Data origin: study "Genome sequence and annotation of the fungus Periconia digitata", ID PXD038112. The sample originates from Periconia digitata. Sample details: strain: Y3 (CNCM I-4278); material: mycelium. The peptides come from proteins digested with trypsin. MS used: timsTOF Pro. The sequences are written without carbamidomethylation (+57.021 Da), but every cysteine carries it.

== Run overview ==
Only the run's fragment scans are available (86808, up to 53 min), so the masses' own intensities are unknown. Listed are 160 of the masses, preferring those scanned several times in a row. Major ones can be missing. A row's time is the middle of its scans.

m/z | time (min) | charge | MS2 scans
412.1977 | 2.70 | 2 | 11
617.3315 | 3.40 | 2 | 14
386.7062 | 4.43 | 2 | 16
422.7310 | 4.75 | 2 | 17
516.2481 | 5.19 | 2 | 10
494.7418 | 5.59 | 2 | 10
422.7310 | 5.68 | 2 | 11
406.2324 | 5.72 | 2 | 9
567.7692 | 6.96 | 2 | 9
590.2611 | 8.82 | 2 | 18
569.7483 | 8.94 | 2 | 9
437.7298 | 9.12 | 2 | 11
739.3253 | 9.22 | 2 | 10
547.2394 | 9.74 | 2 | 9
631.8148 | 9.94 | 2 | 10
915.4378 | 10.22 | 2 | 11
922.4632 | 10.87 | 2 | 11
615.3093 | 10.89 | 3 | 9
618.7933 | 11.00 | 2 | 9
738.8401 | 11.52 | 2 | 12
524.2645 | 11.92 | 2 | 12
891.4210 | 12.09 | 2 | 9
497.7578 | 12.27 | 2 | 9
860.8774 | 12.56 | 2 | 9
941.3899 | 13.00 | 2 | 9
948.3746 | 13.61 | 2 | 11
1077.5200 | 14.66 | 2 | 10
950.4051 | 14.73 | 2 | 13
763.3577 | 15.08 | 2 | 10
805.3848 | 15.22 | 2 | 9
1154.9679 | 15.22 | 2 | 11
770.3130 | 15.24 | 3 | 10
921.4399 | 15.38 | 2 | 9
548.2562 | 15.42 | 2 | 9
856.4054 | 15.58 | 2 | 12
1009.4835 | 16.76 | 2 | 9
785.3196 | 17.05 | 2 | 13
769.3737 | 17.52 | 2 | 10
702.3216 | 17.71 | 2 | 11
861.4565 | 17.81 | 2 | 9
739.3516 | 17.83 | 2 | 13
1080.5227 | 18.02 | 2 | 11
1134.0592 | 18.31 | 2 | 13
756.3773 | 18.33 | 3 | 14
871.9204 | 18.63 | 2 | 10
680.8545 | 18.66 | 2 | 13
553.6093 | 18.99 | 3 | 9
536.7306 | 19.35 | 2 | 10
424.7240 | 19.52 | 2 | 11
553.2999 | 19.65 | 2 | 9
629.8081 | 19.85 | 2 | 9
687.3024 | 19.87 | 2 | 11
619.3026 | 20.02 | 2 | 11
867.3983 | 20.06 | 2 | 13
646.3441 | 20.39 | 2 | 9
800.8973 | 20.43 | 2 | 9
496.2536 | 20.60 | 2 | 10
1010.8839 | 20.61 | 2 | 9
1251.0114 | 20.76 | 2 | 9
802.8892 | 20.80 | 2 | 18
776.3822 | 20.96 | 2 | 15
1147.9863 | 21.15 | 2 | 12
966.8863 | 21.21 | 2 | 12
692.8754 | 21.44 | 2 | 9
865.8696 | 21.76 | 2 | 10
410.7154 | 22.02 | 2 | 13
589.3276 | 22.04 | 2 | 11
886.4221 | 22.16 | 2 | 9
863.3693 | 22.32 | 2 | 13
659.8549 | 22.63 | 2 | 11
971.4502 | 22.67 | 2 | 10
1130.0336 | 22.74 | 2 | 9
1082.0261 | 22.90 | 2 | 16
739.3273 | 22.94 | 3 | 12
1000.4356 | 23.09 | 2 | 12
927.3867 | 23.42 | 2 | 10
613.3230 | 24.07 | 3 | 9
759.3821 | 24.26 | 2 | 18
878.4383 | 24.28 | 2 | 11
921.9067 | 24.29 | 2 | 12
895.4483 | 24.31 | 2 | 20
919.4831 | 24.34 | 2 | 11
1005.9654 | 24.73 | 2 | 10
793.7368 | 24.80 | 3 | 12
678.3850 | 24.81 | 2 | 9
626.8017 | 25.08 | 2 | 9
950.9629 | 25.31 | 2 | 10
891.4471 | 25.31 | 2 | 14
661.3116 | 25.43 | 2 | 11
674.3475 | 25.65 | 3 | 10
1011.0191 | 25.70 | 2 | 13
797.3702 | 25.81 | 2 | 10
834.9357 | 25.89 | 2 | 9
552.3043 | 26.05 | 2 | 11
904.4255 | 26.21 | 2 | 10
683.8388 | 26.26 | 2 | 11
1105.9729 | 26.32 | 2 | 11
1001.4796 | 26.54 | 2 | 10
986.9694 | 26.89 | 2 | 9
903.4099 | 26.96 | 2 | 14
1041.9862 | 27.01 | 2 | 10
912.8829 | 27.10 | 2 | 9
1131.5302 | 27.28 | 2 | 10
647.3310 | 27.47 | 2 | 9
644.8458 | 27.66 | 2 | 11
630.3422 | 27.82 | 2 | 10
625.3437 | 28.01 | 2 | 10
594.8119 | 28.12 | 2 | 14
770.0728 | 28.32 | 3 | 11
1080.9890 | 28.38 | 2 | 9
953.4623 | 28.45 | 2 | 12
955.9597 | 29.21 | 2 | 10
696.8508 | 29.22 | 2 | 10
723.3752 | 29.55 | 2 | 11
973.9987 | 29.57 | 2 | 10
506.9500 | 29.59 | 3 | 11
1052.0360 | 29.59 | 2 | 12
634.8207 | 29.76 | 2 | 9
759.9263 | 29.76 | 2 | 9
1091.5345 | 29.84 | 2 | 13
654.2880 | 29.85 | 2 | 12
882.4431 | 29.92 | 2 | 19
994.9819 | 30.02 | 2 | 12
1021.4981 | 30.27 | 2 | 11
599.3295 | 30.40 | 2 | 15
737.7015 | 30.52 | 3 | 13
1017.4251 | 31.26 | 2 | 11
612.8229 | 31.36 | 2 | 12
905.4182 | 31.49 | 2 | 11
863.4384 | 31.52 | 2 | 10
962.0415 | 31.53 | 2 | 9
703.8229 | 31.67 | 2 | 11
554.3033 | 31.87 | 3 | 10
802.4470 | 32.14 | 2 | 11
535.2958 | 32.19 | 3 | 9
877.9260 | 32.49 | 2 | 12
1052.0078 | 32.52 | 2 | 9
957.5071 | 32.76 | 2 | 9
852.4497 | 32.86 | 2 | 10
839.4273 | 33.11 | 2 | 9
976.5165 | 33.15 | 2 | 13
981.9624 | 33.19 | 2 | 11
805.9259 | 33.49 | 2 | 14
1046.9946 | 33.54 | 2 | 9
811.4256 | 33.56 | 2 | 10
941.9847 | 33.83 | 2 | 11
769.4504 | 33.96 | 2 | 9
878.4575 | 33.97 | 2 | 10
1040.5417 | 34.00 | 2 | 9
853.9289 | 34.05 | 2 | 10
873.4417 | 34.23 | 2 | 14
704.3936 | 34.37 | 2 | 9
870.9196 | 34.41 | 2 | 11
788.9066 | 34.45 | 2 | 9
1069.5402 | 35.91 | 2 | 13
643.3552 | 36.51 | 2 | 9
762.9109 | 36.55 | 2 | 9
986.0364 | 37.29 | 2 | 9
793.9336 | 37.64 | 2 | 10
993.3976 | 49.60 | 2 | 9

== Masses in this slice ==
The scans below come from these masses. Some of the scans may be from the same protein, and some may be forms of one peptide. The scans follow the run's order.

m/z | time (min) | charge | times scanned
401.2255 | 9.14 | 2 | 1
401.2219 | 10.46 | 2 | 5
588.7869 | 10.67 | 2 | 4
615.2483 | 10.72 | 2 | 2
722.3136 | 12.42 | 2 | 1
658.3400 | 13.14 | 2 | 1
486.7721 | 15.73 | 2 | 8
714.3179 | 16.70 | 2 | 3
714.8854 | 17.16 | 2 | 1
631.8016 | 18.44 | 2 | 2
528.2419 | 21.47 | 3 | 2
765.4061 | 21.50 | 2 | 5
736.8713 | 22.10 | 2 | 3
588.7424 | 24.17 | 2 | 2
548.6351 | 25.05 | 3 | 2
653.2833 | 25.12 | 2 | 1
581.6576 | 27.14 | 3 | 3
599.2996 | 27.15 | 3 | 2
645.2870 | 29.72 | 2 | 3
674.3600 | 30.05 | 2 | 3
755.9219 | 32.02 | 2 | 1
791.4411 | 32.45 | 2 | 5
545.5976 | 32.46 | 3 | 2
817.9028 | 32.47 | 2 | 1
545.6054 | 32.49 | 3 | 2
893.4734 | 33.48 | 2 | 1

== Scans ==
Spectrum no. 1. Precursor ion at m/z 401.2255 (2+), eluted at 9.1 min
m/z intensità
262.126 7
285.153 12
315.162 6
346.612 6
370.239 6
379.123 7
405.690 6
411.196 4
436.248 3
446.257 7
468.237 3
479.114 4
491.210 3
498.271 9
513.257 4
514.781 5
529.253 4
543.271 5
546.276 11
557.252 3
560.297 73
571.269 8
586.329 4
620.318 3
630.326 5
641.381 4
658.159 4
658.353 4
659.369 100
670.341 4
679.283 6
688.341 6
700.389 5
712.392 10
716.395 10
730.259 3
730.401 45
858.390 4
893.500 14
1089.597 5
Candidate peptides: {"AAVNALDK": "moderate"}
Protein: Heat shock protein 60 (PDIGIT_LOCUS6736, A0A9W4UG47), if the peptide is right
Peak annotations: 446.26 = y4; 560.30 = y5; 659.37 = y6; 730.40 = y7; 543.27 = y5-17; 712.39 = y7-18

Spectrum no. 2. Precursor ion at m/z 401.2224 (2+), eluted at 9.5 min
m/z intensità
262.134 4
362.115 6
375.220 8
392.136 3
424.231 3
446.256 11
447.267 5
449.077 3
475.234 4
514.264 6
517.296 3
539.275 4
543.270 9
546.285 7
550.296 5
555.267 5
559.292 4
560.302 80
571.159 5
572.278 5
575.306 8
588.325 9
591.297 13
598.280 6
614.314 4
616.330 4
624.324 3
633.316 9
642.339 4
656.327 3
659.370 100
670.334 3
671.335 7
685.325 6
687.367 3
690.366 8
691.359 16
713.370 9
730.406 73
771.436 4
Candidate peptides: {"AAVNALDK": "high"}
Protein: Heat shock protein 60 (PDIGIT_LOCUS6736, A0A9W4UG47)
Peak annotations: 375.22 = y3; 446.26 = y4; 560.30 = y5; 659.37 = y6; 730.41 = y7; 543.27 = y5-17; 642.34 = y6-17

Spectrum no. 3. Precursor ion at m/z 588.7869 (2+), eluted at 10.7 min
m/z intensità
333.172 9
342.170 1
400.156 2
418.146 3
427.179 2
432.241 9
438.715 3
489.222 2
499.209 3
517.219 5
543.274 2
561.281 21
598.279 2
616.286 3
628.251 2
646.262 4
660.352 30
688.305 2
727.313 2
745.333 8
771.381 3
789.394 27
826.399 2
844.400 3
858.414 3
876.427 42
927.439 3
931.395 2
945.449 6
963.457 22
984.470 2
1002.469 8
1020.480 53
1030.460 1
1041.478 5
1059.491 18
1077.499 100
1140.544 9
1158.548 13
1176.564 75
Candidate peptides: {"VGGSSEVEVGEK": "very high"}
Protein: Heat shock protein 60 (PDIGIT_LOCUS6736, A0A9W4UG47)
Peak annotations: 333.17 = y3; 432.24 = y4; 561.28 = y5; 660.35 = y6; 789.39 = y7; 876.43 = y8; 438.72 = y8(2+); 963.46 = y9; 1020.48 = y10; 1077.50 = y11; 517.22 = b6; 616.29 = b7; 745.33 = b8; 844.40 = b9; 1030.46 = b11; 543.27 = y5-18; 771.38 = y7-18; 858.41 = y8-18; 945.45 = y9-18; 1002.47 = y10-18; 1059.49 = y11-18; 499.21 = b6-18; 598.28 = b7-18; 727.31 = b8-18; 826.40 = b9-18; 1176.56 = precursor

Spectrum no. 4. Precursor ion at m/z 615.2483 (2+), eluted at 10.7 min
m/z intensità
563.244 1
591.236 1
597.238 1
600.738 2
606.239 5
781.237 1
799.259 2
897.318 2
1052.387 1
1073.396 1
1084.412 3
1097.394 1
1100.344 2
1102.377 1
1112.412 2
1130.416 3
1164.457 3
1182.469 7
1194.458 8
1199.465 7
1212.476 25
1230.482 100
Candidate peptides: {"VGGSSEVEVGEK and an iron(III) ion in place of three protons (+52.911 Da), position not fixed by the fragments": "low"}
Protein: Heat shock protein 60 (PDIGIT_LOCUS6736, A0A9W4UG47), if the peptide is right
Peak annotations: 1073.40 = y10; 1130.42 = y11; 897.32 = b9; 1112.41 = y11-18; 606.24 = precursor-18(2+)

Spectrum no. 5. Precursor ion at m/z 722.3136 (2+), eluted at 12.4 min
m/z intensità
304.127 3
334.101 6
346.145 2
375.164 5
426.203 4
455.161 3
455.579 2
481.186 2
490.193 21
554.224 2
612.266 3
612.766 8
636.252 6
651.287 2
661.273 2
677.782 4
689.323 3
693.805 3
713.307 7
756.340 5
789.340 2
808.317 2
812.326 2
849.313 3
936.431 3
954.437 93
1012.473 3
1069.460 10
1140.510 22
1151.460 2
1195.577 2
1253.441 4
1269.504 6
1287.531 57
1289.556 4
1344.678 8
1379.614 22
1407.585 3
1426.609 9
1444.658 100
Candidate peptides: {"GVM[Oxidation]ADPTTSEYEK": "very high"}
Protein: Heat shock protein 60 (PDIGIT_LOCUS6736, A0A9W4UG47)
Peak annotations: 756.34 = y6; 954.44 = y8; 1069.46 = y9; 1140.51 = y10; 1287.53 = y11; 693.81 = y12(2+); 304.13 = b3; 375.16 = b4; 490.19 = b5; 789.34 = b8; 936.43 = y8-18; 713.31 = precursor-18(2+); 481.19 = int TSEY

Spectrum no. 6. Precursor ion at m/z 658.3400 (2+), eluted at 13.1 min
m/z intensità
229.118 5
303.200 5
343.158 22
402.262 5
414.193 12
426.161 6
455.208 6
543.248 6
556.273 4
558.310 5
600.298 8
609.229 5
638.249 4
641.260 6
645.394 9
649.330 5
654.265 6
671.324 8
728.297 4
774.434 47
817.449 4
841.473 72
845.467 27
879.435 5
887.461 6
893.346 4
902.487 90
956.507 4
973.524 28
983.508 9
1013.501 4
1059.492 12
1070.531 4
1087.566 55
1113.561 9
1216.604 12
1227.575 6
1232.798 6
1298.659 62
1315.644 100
Candidate peptides: {"VENAGAEGSVVVGK": "very high"}
Protein: Heat shock protein 60 (PDIGIT_LOCUS6736, A0A9W4UG47)
Peak annotations: 303.20 = y3; 402.26 = y4; 645.39 = y7; 774.43 = y8; 845.47 = y9; 902.49 = y10; 973.52 = y11; 1087.57 = y12; 1216.60 = y13; 229.12 = b2; 343.16 = b3; 414.19 = b4; 956.51 = y11-17; 1070.53 = y12-17; 600.30 = y13-17(2+); 654.27 = b7-17; 649.33 = precursor-18(2+)

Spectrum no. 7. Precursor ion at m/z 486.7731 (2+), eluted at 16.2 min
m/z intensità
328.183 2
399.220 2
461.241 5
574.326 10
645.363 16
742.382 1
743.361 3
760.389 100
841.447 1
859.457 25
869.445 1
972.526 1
Candidate peptides: {"IVDALNATR": "very high"}
Protein: Heat shock protein 60 (PDIGIT_LOCUS6736, A0A9W4UG47)
Peak annotations: 461.24 = y4; 574.33 = y5; 645.36 = y6; 760.39 = y7; 859.46 = y8; 328.18 = b3; 399.22 = b4; 742.38 = y7-18; 743.36 = y7-17; 841.45 = y8-18

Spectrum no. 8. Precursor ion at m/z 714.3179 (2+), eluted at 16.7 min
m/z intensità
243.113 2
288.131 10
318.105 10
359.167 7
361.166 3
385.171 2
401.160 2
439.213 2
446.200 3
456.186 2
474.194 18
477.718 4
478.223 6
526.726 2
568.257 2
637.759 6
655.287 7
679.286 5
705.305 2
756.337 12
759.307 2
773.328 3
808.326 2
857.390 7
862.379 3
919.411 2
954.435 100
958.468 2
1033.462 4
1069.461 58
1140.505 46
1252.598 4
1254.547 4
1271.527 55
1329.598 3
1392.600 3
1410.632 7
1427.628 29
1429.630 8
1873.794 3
Against scan 5, this peptide measures about 15.99 Da lighter. The peaks in common include that scan's y6, y8, y9 and y10. Moved by the same mass: scan 5's b3 to 288.13, b4 to 359.17, b5 to 474.19, y11 to 1271.53.
Candidate peptides: {"GVMADPTTSEYEK": "very high"}
Protein: Heat shock protein 60 (PDIGIT_LOCUS6736, A0A9W4UG47)
Peak annotations: 439.21 = y3; 568.26 = y4; 655.29 = y5; 756.34 = y6; 857.39 = y7; 954.44 = y8; 477.72 = y8(2+); 1069.46 = y9; 1140.51 = y10; 1271.53 = y11; 288.13 = b3; 359.17 = b4; 474.19 = b5; 526.73 = y9-17(2+); 456.19 = b5-18; 446.20 = a5; 705.31 = precursor-18(2+); 1427.63 = precursor; 385.17 = int ADPT; 679.29 = int PTTSEY

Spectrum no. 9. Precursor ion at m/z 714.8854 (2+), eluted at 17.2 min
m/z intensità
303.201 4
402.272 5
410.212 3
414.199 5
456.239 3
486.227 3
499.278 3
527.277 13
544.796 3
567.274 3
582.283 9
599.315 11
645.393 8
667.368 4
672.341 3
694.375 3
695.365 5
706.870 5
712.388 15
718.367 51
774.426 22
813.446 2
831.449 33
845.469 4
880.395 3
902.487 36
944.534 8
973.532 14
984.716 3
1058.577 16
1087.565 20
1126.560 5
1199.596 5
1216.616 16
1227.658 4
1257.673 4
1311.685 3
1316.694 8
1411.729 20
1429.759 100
Against scan 6, this peptide measures about 113.09 Da heavier. Shared peaks include that scan's y4, y7, y8, y9, y10, y11, y12 and y13. Shifted by that mass: that scan's b3 to 456.24 (b4 here), b4 to 527.28 (b5 here).
Candidate peptides: {"IVENAGAEGSVVVGK": "very high"}
Protein: Heat shock protein 60 (PDIGIT_LOCUS6736, A0A9W4UG47)
Peak annotations: 303.20 = y3; 402.27 = y4; 645.39 = y7; 774.43 = y8; 845.47 = y9; 902.49 = y10; 973.53 = y11; 1087.57 = y12; 1216.62 = y13; 456.24 = b4; 527.28 = b5; 1126.56 = b12; 1199.60 = y13-17; 567.27 = b6-17; 414.20 = int VENA

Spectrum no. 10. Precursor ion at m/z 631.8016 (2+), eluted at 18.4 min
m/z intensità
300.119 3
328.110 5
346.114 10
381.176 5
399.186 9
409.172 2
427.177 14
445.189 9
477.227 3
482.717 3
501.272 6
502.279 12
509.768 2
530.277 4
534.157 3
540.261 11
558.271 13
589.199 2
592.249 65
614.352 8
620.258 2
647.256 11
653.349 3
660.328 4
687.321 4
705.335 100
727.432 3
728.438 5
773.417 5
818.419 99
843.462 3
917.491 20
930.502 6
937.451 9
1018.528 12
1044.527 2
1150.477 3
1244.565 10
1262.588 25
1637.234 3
Candidate peptides: {"EDTVILN[Deamidated]GEGSK": "very high"}
Protein: Heat shock protein 60 (PDIGIT_LOCUS6736, A0A9W4UG47)
Peak annotations: 477.23 = y5; 592.25 = y6; 705.34 = y7; 818.42 = y8; 917.49 = y9; 1018.53 = y10; 509.77 = y10(2+); 445.19 = b4; 558.27 = b5; 687.32 = y7-18; 328.11 = b3-18; 427.18 = b4-18; 540.26 = b5-18; 653.35 = b6-18; 530.28 = a5

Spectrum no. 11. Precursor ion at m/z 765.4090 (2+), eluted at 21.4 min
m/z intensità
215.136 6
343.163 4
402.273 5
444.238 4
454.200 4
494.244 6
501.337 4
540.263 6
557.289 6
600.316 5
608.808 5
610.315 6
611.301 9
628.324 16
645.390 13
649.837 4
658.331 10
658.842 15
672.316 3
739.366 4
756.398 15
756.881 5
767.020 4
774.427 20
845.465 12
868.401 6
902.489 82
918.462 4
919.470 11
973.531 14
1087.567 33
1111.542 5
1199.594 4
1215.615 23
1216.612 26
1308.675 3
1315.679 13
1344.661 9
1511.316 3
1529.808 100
Against scan 9, the neutral mass is about 101.05 Da heavier. The peaks in common include scan 9's y4, y7, y8, y9, y10, y11, y12 and y13. Moved by the same mass: that scan's b4 to 557.29 (b5 here), b5 to 628.32 (b6 here).
Candidate peptides: {"TIVENAGAEGSVVVGK": "very high"}
Protein: Heat shock protein 60 (PDIGIT_LOCUS6736, A0A9W4UG47)
Peak annotations: 402.27 = y4; 501.34 = y5; 645.39 = y7; 774.43 = y8; 845.47 = y9; 902.49 = y10; 973.53 = y11; 1087.57 = y12; 1216.61 = y13; 608.81 = y13(2+); 1315.68 = y14; 215.14 = b2; 557.29 = b5; 628.32 = b6; 1199.59 = y13-17; 649.84 = y14-17(2+); 540.26 = b5-17; 610.32 = b6-18; 611.30 = b6-17; 739.37 = b8-17; 868.40 = b9-17; 1308.68 = b14-18; 1529.81 = precursor

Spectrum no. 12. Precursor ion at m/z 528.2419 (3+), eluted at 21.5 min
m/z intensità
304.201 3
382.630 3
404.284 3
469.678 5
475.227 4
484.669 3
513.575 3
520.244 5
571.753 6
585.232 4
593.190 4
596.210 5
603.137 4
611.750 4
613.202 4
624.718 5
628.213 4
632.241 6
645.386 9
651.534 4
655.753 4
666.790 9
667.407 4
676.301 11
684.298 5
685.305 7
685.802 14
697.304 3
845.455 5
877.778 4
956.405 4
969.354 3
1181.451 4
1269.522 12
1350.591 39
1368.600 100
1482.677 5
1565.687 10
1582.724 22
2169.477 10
Candidate peptides: not identified

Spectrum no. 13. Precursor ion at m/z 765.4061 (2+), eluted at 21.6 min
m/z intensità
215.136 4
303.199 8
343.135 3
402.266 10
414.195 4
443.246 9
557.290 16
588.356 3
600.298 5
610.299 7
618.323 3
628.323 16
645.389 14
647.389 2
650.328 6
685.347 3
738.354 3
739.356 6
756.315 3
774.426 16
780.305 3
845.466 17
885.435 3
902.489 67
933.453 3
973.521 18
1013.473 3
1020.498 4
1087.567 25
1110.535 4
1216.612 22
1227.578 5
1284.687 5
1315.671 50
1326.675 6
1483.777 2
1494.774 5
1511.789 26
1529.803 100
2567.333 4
The same precursor as scan 11 and at about the same time. Recurring here: that scan's y7, y8, y9, y10, y11, y12, y13 and y14.
Candidate peptides: {"TIVENAGAEGSVVVGK": "very high"}
Protein: Heat shock protein 60 (PDIGIT_LOCUS6736, A0A9W4UG47)
Peak annotations: 303.20 = y3; 402.27 = y4; 588.36 = y6; 645.39 = y7; 774.43 = y8; 845.47 = y9; 902.49 = y10; 973.52 = y11; 1087.57 = y12; 1216.61 = y13; 1315.67 = y14; 215.14 = b2; 443.25 = b4; 557.29 = b5; 628.32 = b6; 685.35 = b7; 885.44 = b9; 1326.68 = b14; 600.30 = y13-17(2+); 739.36 = b8-17; 1110.54 = b12-18; 1529.80 = precursor; 414.20 = int VENA

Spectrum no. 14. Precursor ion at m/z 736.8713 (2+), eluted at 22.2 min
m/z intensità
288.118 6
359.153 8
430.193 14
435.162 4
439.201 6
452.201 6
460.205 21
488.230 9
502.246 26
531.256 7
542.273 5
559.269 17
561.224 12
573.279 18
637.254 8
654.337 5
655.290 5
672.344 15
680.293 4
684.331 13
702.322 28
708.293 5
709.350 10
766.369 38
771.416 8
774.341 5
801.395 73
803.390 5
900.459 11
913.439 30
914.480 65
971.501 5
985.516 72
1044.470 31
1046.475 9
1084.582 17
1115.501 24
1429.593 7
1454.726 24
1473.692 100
Candidate peptides: {"GTTEVAIVEAPEEK": "very high"}
Protein: Heat shock protein 60 (PDIGIT_LOCUS6736, A0A9W4UG47)
Peak annotations: 502.25 = y4; 573.28 = y5; 702.32 = y6; 801.40 = y7; 914.48 = y8; 985.52 = y9; 1084.58 = y10; 488.23 = b5; 559.27 = b6; 672.34 = b7; 771.42 = b8; 900.46 = b9; 971.50 = b10; 654.34 = b7-18

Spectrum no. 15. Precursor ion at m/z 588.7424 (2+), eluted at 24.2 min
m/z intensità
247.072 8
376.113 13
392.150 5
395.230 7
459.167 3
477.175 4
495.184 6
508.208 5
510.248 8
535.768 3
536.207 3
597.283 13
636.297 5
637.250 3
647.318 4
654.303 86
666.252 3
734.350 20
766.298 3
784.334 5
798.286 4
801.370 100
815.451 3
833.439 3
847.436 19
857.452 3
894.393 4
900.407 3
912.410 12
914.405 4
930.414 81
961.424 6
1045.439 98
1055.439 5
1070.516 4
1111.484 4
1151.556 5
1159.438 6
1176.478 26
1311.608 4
Candidate peptides: {"MDEFGSDFTK": "very high"}
Protein: Heat shock protein 60 (PDIGIT_LOCUS6736, A0A9W4UG47)
Peak annotations: 395.23 = y3; 510.25 = y4; 597.28 = y5; 654.30 = y6; 801.37 = y7; 930.41 = y8; 1045.44 = y9; 247.07 = b2; 376.11 = b3; 636.30 = y6-18; 912.41 = y8-18; 1176.48 = precursor

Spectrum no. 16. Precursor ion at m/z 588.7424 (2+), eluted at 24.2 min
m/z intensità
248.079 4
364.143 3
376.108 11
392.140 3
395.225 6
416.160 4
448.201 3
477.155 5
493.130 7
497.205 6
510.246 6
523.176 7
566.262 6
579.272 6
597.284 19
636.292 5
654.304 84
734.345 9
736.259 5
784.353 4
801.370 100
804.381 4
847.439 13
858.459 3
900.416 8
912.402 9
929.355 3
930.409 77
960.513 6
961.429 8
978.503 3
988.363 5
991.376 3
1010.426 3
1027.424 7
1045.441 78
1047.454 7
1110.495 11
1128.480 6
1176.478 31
Same precursor as scan 15 and at about the same time. Shared peaks include that scan's b3, y3, y4, y5, y6, y7, y8 and y9.
Candidate peptides: {"MDEFGSDFTK": "very high"}
Protein: Heat shock protein 60 (PDIGIT_LOCUS6736, A0A9W4UG47)
Peak annotations: 395.23 = y3; 510.25 = y4; 597.28 = y5; 654.30 = y6; 801.37 = y7; 930.41 = y8; 1045.44 = y9; 376.11 = b3; 523.18 = b4; 579.27 = y5-18; 636.29 = y6-18; 784.35 = y7-17; 912.40 = y8-18; 1027.42 = y9-18; 1176.48 = precursor; 392.14 = int DEF

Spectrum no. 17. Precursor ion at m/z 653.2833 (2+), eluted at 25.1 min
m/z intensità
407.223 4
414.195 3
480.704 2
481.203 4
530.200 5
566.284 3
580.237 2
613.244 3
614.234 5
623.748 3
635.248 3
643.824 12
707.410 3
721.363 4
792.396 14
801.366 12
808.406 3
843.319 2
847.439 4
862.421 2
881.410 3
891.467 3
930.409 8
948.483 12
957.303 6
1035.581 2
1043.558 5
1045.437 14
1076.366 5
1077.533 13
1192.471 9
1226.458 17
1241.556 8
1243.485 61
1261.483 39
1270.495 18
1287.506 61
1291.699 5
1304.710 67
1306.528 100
Against scan 15, the neutral mass is about 129.08 Da heavier. The peaks in common include scan 15's y7, y8 and y9.
Candidate peptides: {"LM[Oxidation]DEFGSDFTK": "high"}
Protein: Heat shock protein 60 (PDIGIT_LOCUS6736, A0A9W4UG47)
Peak annotations: 801.37 = y7; 930.41 = y8; 1045.44 = y9; 1192.47 = y10

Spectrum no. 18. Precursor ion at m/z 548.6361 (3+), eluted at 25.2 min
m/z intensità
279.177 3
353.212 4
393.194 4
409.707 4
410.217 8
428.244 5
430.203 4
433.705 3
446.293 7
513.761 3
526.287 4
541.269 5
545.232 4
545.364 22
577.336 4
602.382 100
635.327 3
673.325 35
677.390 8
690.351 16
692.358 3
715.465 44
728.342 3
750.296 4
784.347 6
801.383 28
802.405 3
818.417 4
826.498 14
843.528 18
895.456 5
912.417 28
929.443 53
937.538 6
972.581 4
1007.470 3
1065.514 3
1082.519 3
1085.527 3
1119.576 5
Candidate peptides: {"KPANFDQQLGVSIVK": "high"}
Protein: Heat shock protein 60 (PDIGIT_LOCUS6736, A0A9W4UG47)
Peak annotations: 446.29 = y4; 545.36 = y5; 602.38 = y6; 715.47 = y7; 843.53 = y8; 673.33 = b6; 801.38 = b7; 929.44 = b8; 826.50 = y8-17; 279.18 = b3-18; 541.27 = b5-17; 912.42 = b8-17; 1082.52 = b10-17; 430.20 = int PANF; 545.23 = int PANFD

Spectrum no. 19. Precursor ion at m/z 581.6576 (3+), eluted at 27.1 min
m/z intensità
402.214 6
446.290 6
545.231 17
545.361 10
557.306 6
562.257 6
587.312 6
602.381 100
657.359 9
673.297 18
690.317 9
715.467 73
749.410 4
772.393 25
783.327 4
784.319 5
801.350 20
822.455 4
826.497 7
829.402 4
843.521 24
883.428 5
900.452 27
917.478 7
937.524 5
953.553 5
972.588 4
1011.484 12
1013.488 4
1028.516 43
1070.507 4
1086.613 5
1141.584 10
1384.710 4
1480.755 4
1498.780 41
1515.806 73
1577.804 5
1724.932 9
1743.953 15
Against scan 18, this peptide measures about 99.06 Da heavier. Recurring here: that scan's y4, y5, y6, y7 and y8. Shifted by that mass: scan 18's b6 to 772.39 (b7 here), b7 to 900.45 (b8 here), b8 to 1028.52 (b9 here).
Candidate peptides: {"VKPANFDQQLGVSIVK": "very high"}
Protein: Heat shock protein 60 (PDIGIT_LOCUS6736, A0A9W4UG47)
Peak annotations: 446.29 = y4; 545.36 = y5; 602.38 = y6; 715.47 = y7; 843.52 = y8; 1086.61 = y10; 1515.81 = y14; 822.46 = y15(2+); 657.36 = b6; 772.39 = b7; 900.45 = b8; 1028.52 = b9; 1141.58 = b10; 1384.71 = b13; 749.41 = b14(2+); 826.50 = y8-17; 1498.78 = y14-17; 883.43 = b8-17; 1011.48 = b9-17; 1480.76 = b14-17; 545.23 = int PANFD

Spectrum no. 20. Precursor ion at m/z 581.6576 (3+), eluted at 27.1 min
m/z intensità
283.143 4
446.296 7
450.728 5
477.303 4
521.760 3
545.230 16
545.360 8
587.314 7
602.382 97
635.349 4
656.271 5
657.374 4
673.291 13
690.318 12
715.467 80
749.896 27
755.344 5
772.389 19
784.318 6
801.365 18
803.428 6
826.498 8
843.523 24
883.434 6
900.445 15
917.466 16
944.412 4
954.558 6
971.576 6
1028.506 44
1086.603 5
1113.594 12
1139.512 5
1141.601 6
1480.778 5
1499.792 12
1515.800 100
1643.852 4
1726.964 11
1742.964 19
Same precursor as scan 19 and at about the same time. Recurring here: that scan's b10, y4, y5, y6, y7, y8, y10 and y14.
Candidate peptides: {"VKPANFDQQLGVSIVK": "very high"}
Protein: Heat shock protein 60 (PDIGIT_LOCUS6736, A0A9W4UG47)
Peak annotations: 446.30 = y4; 545.36 = y5; 602.38 = y6; 715.47 = y7; 843.52 = y8; 971.58 = y9; 1086.60 = y10; 1515.80 = y14; 657.37 = b6; 772.39 = b7; 900.45 = b8; 450.73 = b8(2+); 1028.51 = b9; 1141.60 = b10; 826.50 = y8-17; 954.56 = y9-17; 749.90 = y14-17(2+); 883.43 = b8-17; 1480.78 = b14-17; 1113.59 = a10; 1742.96 = precursor; 545.23 = int PANFD; 673.29 = int PANFDQ

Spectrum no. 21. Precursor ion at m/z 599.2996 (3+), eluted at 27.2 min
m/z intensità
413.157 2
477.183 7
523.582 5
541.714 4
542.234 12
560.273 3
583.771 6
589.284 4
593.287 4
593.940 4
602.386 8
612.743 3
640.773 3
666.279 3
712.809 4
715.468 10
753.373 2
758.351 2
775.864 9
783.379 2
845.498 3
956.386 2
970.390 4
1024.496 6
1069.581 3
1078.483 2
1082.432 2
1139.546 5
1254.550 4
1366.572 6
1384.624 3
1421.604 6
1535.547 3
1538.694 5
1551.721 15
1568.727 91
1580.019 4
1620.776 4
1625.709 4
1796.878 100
Candidate peptides: {"VKPANFDQQLGVSIVK with an iron(III) ion in place of three protons (+52.911 Da) (unlocalised)": "low"}
Protein: Heat shock protein 60 (PDIGIT_LOCUS6736, A0A9W4UG47), if the peptide is right
Peak annotations: 602.39 = y6; 715.47 = y7; 1568.73 = y14; 523.58 = y14(3+); 413.16 = b7(2+); 477.18 = b8(2+); 775.86 = b14(2+); 1551.72 = y14-17; 593.29 = precursor-18(3+)

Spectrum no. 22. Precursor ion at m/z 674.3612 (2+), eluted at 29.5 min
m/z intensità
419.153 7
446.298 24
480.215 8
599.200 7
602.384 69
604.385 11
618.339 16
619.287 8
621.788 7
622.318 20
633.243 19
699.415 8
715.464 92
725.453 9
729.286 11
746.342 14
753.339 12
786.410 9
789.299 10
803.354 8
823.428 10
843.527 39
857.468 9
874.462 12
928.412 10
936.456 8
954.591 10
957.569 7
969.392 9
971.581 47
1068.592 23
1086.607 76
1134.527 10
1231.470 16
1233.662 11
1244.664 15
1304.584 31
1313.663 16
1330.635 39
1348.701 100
Compared with scan 18, this peptide measures about 296.18 Da lighter. The peaks in common include that scan's y4, y6, y7 and y8.
Candidate peptides: {"NFDQQLGVSIVK": "very high"}
Protein: Heat shock protein 60 (PDIGIT_LOCUS6736, A0A9W4UG47)
Peak annotations: 446.30 = y4; 602.38 = y6; 715.46 = y7; 843.53 = y8; 971.58 = y9; 1086.61 = y10; 1233.66 = y11; 746.34 = b6; 803.35 = b7; 1068.59 = y10-18

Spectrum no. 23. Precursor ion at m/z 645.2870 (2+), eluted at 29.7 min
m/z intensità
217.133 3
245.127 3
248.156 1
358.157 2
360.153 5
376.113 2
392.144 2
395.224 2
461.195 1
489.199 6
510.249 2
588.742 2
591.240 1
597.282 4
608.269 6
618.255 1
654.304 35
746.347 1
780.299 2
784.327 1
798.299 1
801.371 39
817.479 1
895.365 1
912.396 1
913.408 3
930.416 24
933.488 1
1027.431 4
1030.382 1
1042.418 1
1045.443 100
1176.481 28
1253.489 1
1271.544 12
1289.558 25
Against scan 17, the neutral mass is about 15.99 Da lighter. Recurring here: scan 17's y7, y8 and y9. Moved by the same mass: scan 17's y10 to 1176.48.
Candidate peptides: {"LMDEFGSDFTK": "very high"}
Protein: Heat shock protein 60 (PDIGIT_LOCUS6736, A0A9W4UG47)
Peak annotations: 248.16 = y2; 395.22 = y3; 510.25 = y4; 597.28 = y5; 654.30 = y6; 801.37 = y7; 930.42 = y8; 1045.44 = y9; 1176.48 = y10; 588.74 = y10(2+); 245.13 = b2; 360.15 = b3; 489.20 = b4; 895.37 = b8; 1042.42 = b9; 912.40 = y8-18; 913.41 = y8-17; 1027.43 = y9-18; 618.26 = b5-18; 217.13 = a2; 1289.56 = precursor; 376.11 = int MDE; 392.14 = int DEF

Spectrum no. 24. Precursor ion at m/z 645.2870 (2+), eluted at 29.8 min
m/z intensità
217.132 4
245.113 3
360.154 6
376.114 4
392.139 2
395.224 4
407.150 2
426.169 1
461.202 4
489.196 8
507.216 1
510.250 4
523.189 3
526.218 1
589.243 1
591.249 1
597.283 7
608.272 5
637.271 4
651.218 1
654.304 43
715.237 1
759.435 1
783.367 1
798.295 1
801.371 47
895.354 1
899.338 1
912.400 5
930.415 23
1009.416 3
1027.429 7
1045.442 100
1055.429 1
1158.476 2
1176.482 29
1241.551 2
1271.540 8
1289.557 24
Same precursor as scan 23 and at about the same time. The peaks in common include scan 23's y3, y4, y5, y6, y7, y8, y9 and y10.
Candidate peptides: {"LMDEFGSDFTK": "very high"}
Protein: Heat shock protein 60 (PDIGIT_LOCUS6736, A0A9W4UG47)
Peak annotations: 395.22 = y3; 510.25 = y4; 597.28 = y5; 654.30 = y6; 801.37 = y7; 930.42 = y8; 1045.44 = y9; 1176.48 = y10; 360.15 = b3; 489.20 = b4; 895.35 = b8; 637.27 = y6-17; 783.37 = y7-18; 912.40 = y8-18; 1027.43 = y9-18; 1158.48 = y10-18; 217.13 = a2; 461.20 = a4; 1289.56 = precursor; 376.11 = int MDE; 392.14 = int DEF; 407.15 = int FGSD

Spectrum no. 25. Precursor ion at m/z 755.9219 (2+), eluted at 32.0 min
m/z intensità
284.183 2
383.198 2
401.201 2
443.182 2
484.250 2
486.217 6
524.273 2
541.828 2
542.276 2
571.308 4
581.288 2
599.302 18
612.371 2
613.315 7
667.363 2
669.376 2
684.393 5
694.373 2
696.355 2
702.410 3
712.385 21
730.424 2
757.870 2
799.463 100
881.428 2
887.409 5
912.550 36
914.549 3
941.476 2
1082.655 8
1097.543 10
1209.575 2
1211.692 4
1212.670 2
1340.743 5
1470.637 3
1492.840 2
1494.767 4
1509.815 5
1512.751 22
Candidate peptides: {"AVEEGILPGGGTGLLK": "high"}
Protein: Heat shock protein 60 (PDIGIT_LOCUS6736, A0A9W4UG47)
Peak annotations: 702.41 = y8; 799.46 = y9; 912.55 = y10; 1082.66 = y12; 541.83 = y12(2+); 1211.69 = y13; 1340.74 = y14; 486.22 = b5; 599.30 = b6; 712.39 = b7; 684.39 = y8-18; 581.29 = b6-18; 694.37 = b7-18; 571.31 = a6

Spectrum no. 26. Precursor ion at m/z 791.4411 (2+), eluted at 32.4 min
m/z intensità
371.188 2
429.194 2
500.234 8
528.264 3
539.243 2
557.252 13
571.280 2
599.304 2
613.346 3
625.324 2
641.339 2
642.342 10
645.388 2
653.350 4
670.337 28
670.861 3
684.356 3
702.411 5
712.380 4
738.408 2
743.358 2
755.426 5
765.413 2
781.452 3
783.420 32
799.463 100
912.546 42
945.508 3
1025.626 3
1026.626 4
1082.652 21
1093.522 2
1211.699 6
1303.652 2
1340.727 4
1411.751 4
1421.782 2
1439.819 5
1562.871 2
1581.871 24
Against scan 25, this peptide measures about 71.04 Da heavier. Shared peaks include scan 25's y8, y9, y10, y12, y13 and y14. Shifted by that mass: scan 25's b5 to 557.25 (b6 here), b6 to 670.34 (b7 here), b7 to 783.42 (b8 here).
Candidate peptides: {"AAVEEGILPGGGTGLLK": "very high"}
Protein: Heat shock protein 60 (PDIGIT_LOCUS6736, A0A9W4UG47)
Peak annotations: 645.39 = y7; 702.41 = y8; 799.46 = y9; 912.55 = y10; 1025.63 = y11; 1082.65 = y12; 1211.70 = y13; 1340.73 = y14; 670.86 = y14(2+); 1439.82 = y15; 371.19 = b4; 500.23 = b5; 557.25 = b6; 670.34 = b7; 783.42 = b8; 781.45 = y9-18; 1421.78 = y15-18; 539.24 = b6-18; 765.41 = b8-18; 642.34 = a7; 755.43 = a8; 1581.87 = precursor; 429.19 = int AVEE

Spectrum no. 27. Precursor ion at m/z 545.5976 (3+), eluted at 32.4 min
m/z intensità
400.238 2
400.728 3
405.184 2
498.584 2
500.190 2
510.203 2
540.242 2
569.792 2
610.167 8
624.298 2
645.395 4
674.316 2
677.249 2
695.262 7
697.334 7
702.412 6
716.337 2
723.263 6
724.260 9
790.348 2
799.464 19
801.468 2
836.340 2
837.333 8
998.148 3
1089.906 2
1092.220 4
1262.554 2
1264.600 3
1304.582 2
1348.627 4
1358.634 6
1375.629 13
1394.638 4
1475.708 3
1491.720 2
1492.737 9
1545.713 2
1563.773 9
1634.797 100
Relative to scan 26, this peptide measures about 52.90 Da heavier. Shared peaks include scan 26's y7, y8 and y9. Moved by the same mass: scan 26's b6 to 610.17, b8 to 836.34, y13 to 1264.60, y15 to 1492.74.
Candidate peptides: {"AAVEEGILPGGGTGLLK, carrying an iron(III) ion in place of three protons (+52.911 Da) at an undetermined site": "high"}
Protein: Heat shock protein 60 (PDIGIT_LOCUS6736, A0A9W4UG47)
Peak annotations: 645.40 = y7; 702.41 = y8; 799.46 = y9; 400.24 = y9(2+); 1264.60 = y13; 697.33 = y14(2+); 1492.74 = y15; 1563.77 = y16; 610.17 = b6; 723.26 = b7; 836.34 = b8; 1375.63 = b15; 624.30 = y13-17(2+); 1475.71 = y15-17; 695.26 = a7; 1634.80 = precursor

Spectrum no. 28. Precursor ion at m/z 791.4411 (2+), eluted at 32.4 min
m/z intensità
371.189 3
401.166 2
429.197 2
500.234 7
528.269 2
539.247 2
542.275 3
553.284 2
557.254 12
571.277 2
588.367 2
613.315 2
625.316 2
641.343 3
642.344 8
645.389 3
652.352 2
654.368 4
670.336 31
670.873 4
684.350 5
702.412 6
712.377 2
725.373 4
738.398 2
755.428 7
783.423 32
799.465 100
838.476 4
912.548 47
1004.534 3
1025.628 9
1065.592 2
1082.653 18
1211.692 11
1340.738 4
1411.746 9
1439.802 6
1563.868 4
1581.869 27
The same precursor as scan 26 and at about the same time. The peaks in common include scan 26's y9, y10, y11, y12, y13, y14, y14(2+) and y15.
Candidate peptides: {"AAVEEGILPGGGTGLLK": "very high"}
Protein: Heat shock protein 60 (PDIGIT_LOCUS6736, A0A9W4UG47)
Peak annotations: 588.37 = y6; 645.39 = y7; 702.41 = y8; 799.47 = y9; 912.55 = y10; 1025.63 = y11; 1082.65 = y12; 1211.69 = y13; 1340.74 = y14; 670.87 = y14(2+); 1439.80 = y15; 371.19 = b4; 500.23 = b5; 557.25 = b6; 670.34 = b7; 783.42 = b8; 539.25 = b6-18; 642.34 = a7; 755.43 = a8; 1581.87 = precursor; 429.20 = int AVEE

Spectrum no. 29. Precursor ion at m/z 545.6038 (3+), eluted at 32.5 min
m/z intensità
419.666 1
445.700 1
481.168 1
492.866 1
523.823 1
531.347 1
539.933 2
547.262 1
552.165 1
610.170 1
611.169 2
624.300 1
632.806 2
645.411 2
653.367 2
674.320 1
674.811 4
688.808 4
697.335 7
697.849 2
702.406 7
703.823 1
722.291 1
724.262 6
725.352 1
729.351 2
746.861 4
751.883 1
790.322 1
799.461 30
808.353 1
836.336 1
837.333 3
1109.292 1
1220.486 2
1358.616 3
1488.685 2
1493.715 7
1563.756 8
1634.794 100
Same precursor as scan 27 and at about the same time. The peaks in common include scan 27's b6, b8, y8, y9, y14(2+) and y16.
Candidate peptides: {"AAVEEGILPGGGTGLLK, carrying an iron(III) ion in place of three protons (+52.911 Da) at an undetermined site": "high"}
Protein: Heat shock protein 60 (PDIGIT_LOCUS6736, A0A9W4UG47)
Peak annotations: 531.35 = y5; 702.41 = y8; 799.46 = y9; 632.81 = y13(2+); 697.34 = y14(2+); 746.86 = y15(2+); 1563.76 = y16; 610.17 = b6; 836.34 = b8; 1488.69 = b16; 624.30 = y13-17(2+); 688.81 = y14-17(2+); 539.93 = precursor-17(3+); 1634.79 = precursor

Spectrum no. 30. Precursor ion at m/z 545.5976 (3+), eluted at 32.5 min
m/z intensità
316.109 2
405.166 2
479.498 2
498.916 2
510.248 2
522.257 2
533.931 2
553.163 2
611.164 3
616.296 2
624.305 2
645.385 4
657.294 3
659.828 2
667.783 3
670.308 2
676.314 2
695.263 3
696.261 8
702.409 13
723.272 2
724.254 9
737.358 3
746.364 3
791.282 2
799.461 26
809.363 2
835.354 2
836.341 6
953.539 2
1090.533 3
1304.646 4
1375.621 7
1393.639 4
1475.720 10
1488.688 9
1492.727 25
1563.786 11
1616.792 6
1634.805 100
The same precursor as scan 27 and at about the same time. A modification may sit on another residue here, which would move the fragments between the two sites. The peaks in common include scan 27's b8, b15, y7, y8, y9, y15 and y16.
Candidate peptides: {"AAVEEGILPGGGTGLLK with an iron(III) ion in place of three protons (+52.911 Da); the site is not settled": "high"}
Protein: Heat shock protein 60 (PDIGIT_LOCUS6736, A0A9W4UG47)
Peak annotations: 645.39 = y7; 702.41 = y8; 799.46 = y9; 1393.64 = y14; 1492.73 = y15; 1563.79 = y16; 836.34 = b8; 1375.62 = b15; 1488.69 = b16; 1475.72 = y15-17

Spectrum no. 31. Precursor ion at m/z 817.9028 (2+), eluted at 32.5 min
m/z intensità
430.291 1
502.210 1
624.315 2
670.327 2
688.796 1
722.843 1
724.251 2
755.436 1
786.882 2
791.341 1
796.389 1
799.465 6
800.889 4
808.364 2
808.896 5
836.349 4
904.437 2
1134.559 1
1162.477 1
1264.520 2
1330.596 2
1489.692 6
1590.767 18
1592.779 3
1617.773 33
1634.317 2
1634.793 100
Candidate peptides: none found

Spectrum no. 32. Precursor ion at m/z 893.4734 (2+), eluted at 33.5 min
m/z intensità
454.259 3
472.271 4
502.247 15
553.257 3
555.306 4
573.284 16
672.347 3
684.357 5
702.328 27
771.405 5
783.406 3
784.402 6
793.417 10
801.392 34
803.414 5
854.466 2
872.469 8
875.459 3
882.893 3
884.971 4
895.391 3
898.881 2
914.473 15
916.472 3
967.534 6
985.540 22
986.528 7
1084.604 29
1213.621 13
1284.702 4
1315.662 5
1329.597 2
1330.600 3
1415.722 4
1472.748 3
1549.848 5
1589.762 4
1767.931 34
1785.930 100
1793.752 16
Compared with scan 14, this peptide measures about 313.20 Da heavier. Shared peaks include that scan's y4, y5, y6, y7 and y8. Shifted by that mass: that scan's b6 to 872.47 (b9 here), b7 to 985.54 (b10 here), b8 to 1084.60 (b11 here), b10 to 1284.70 (b13 here).
Candidate peptides: {"SLLGTTEVAIVEAPEEK": "very high"}
Protein: Heat shock protein 60 (PDIGIT_LOCUS6736, A0A9W4UG47)
Peak annotations: 502.25 = y4; 573.28 = y5; 702.33 = y6; 801.39 = y7; 914.47 = y8; 1213.62 = y11; 1415.72 = y13; 1472.75 = y14; 793.42 = y15(2+); 472.27 = b5; 872.47 = b9; 985.54 = b10; 1084.60 = b11; 1284.70 = b13; 784.40 = y15-18(2+); 454.26 = b5-18; 555.31 = b6-18; 684.36 = b7-18; 783.41 = b8-18; 854.47 = b9-18; 967.53 = b10-18; 884.97 = precursor-17(2+); 1785.93 = precursor

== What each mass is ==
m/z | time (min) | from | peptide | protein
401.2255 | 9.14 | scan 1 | AAVNALDK (uncertain) | Heat shock protein 60 (A0A9W4UG47), if the peptide is right
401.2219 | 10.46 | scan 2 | AAVNALDK | Heat shock protein 60 (A0A9W4UG47)
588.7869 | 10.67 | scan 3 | VGGSSEVEVGEK | Heat shock protein 60 (A0A9W4UG47)
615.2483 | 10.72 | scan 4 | VGGSSEVEVGEK with an iron(III) ion in place of three protons (+52.911 Da); the site is not settled (only a guess) | Heat shock protein 60 (A0A9W4UG47), if the peptide is right
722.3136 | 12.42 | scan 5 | GVM[Oxidation]ADPTTSEYEK | Heat shock protein 60 (A0A9W4UG47)
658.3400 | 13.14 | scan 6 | VENAGAEGSVVVGK | Heat shock protein 60 (A0A9W4UG47)
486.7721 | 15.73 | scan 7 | IVDALNATR | Heat shock protein 60 (A0A9W4UG47)
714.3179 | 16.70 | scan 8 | GVMADPTTSEYEK | Heat shock protein 60 (A0A9W4UG47)
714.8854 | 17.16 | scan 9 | IVENAGAEGSVVVGK | Heat shock protein 60 (A0A9W4UG47)
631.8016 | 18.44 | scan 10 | EDTVILN[Deamidated]GEGSK | Heat shock protein 60 (A0A9W4UG47)
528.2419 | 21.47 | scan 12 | unlabelled | -
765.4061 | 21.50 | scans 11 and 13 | TIVENAGAEGSVVVGK | Heat shock protein 60 (A0A9W4UG47)
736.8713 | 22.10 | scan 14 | GTTEVAIVEAPEEK | Heat shock protein 60 (A0A9W4UG47)
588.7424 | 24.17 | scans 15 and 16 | MDEFGSDFTK | Heat shock protein 60 (A0A9W4UG47)
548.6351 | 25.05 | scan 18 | KPANFDQQLGVSIVK | Heat shock protein 60 (A0A9W4UG47)
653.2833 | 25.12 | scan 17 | LM[Oxidation]DEFGSDFTK | Heat shock protein 60 (A0A9W4UG47)
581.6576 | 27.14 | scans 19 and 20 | VKPANFDQQLGVSIVK | Heat shock protein 60 (A0A9W4UG47)
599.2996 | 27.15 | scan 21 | VKPANFDQQLGVSIVK with an iron(III) ion in place of three protons (+52.911 Da); the site is not settled (only a guess) | Heat shock protein 60 (A0A9W4UG47), if the peptide is right
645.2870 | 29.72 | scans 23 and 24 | LMDEFGSDFTK | Heat shock protein 60 (A0A9W4UG47)
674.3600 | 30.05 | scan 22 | NFDQQLGVSIVK | Heat shock protein 60 (A0A9W4UG47)
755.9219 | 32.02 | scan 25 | AVEEGILPGGGTGLLK | Heat shock protein 60 (A0A9W4UG47)
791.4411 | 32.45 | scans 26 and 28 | AAVEEGILPGGGTGLLK | Heat shock protein 60 (A0A9W4UG47)
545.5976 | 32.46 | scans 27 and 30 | AAVEEGILPGGGTGLLK with an iron(III) ion in place of three protons (+52.911 Da); the site is not settled | Heat shock protein 60 (A0A9W4UG47)
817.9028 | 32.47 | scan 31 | unlabelled | -
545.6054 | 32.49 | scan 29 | AAVEEGILPGGGTGLLK + an iron(III) ion in place of three protons (+52.911 Da) (site open) | Heat shock protein 60 (A0A9W4UG47)
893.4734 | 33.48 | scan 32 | SLLGTTEVAIVEAPEEK | Heat shock protein 60 (A0A9W4UG47)

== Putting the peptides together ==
- Scans 2, 3, 5, 6, 7, 8, 9, 10, 11, 13, 14, 15, 16, 17, 18, 19, 20, 22, 23, 24, 25, 26, 27, 28, 29, 30 and 32: 17 peptides of Heat shock protein 60 (PDIGIT_LOCUS6736, A0A9W4UG47). These scans cover residues 359-370, 382-394, 413-424, 428-477, 486-512 and 548-564 of its 589 residues. Scans 1, 4 and 21 may belong here too.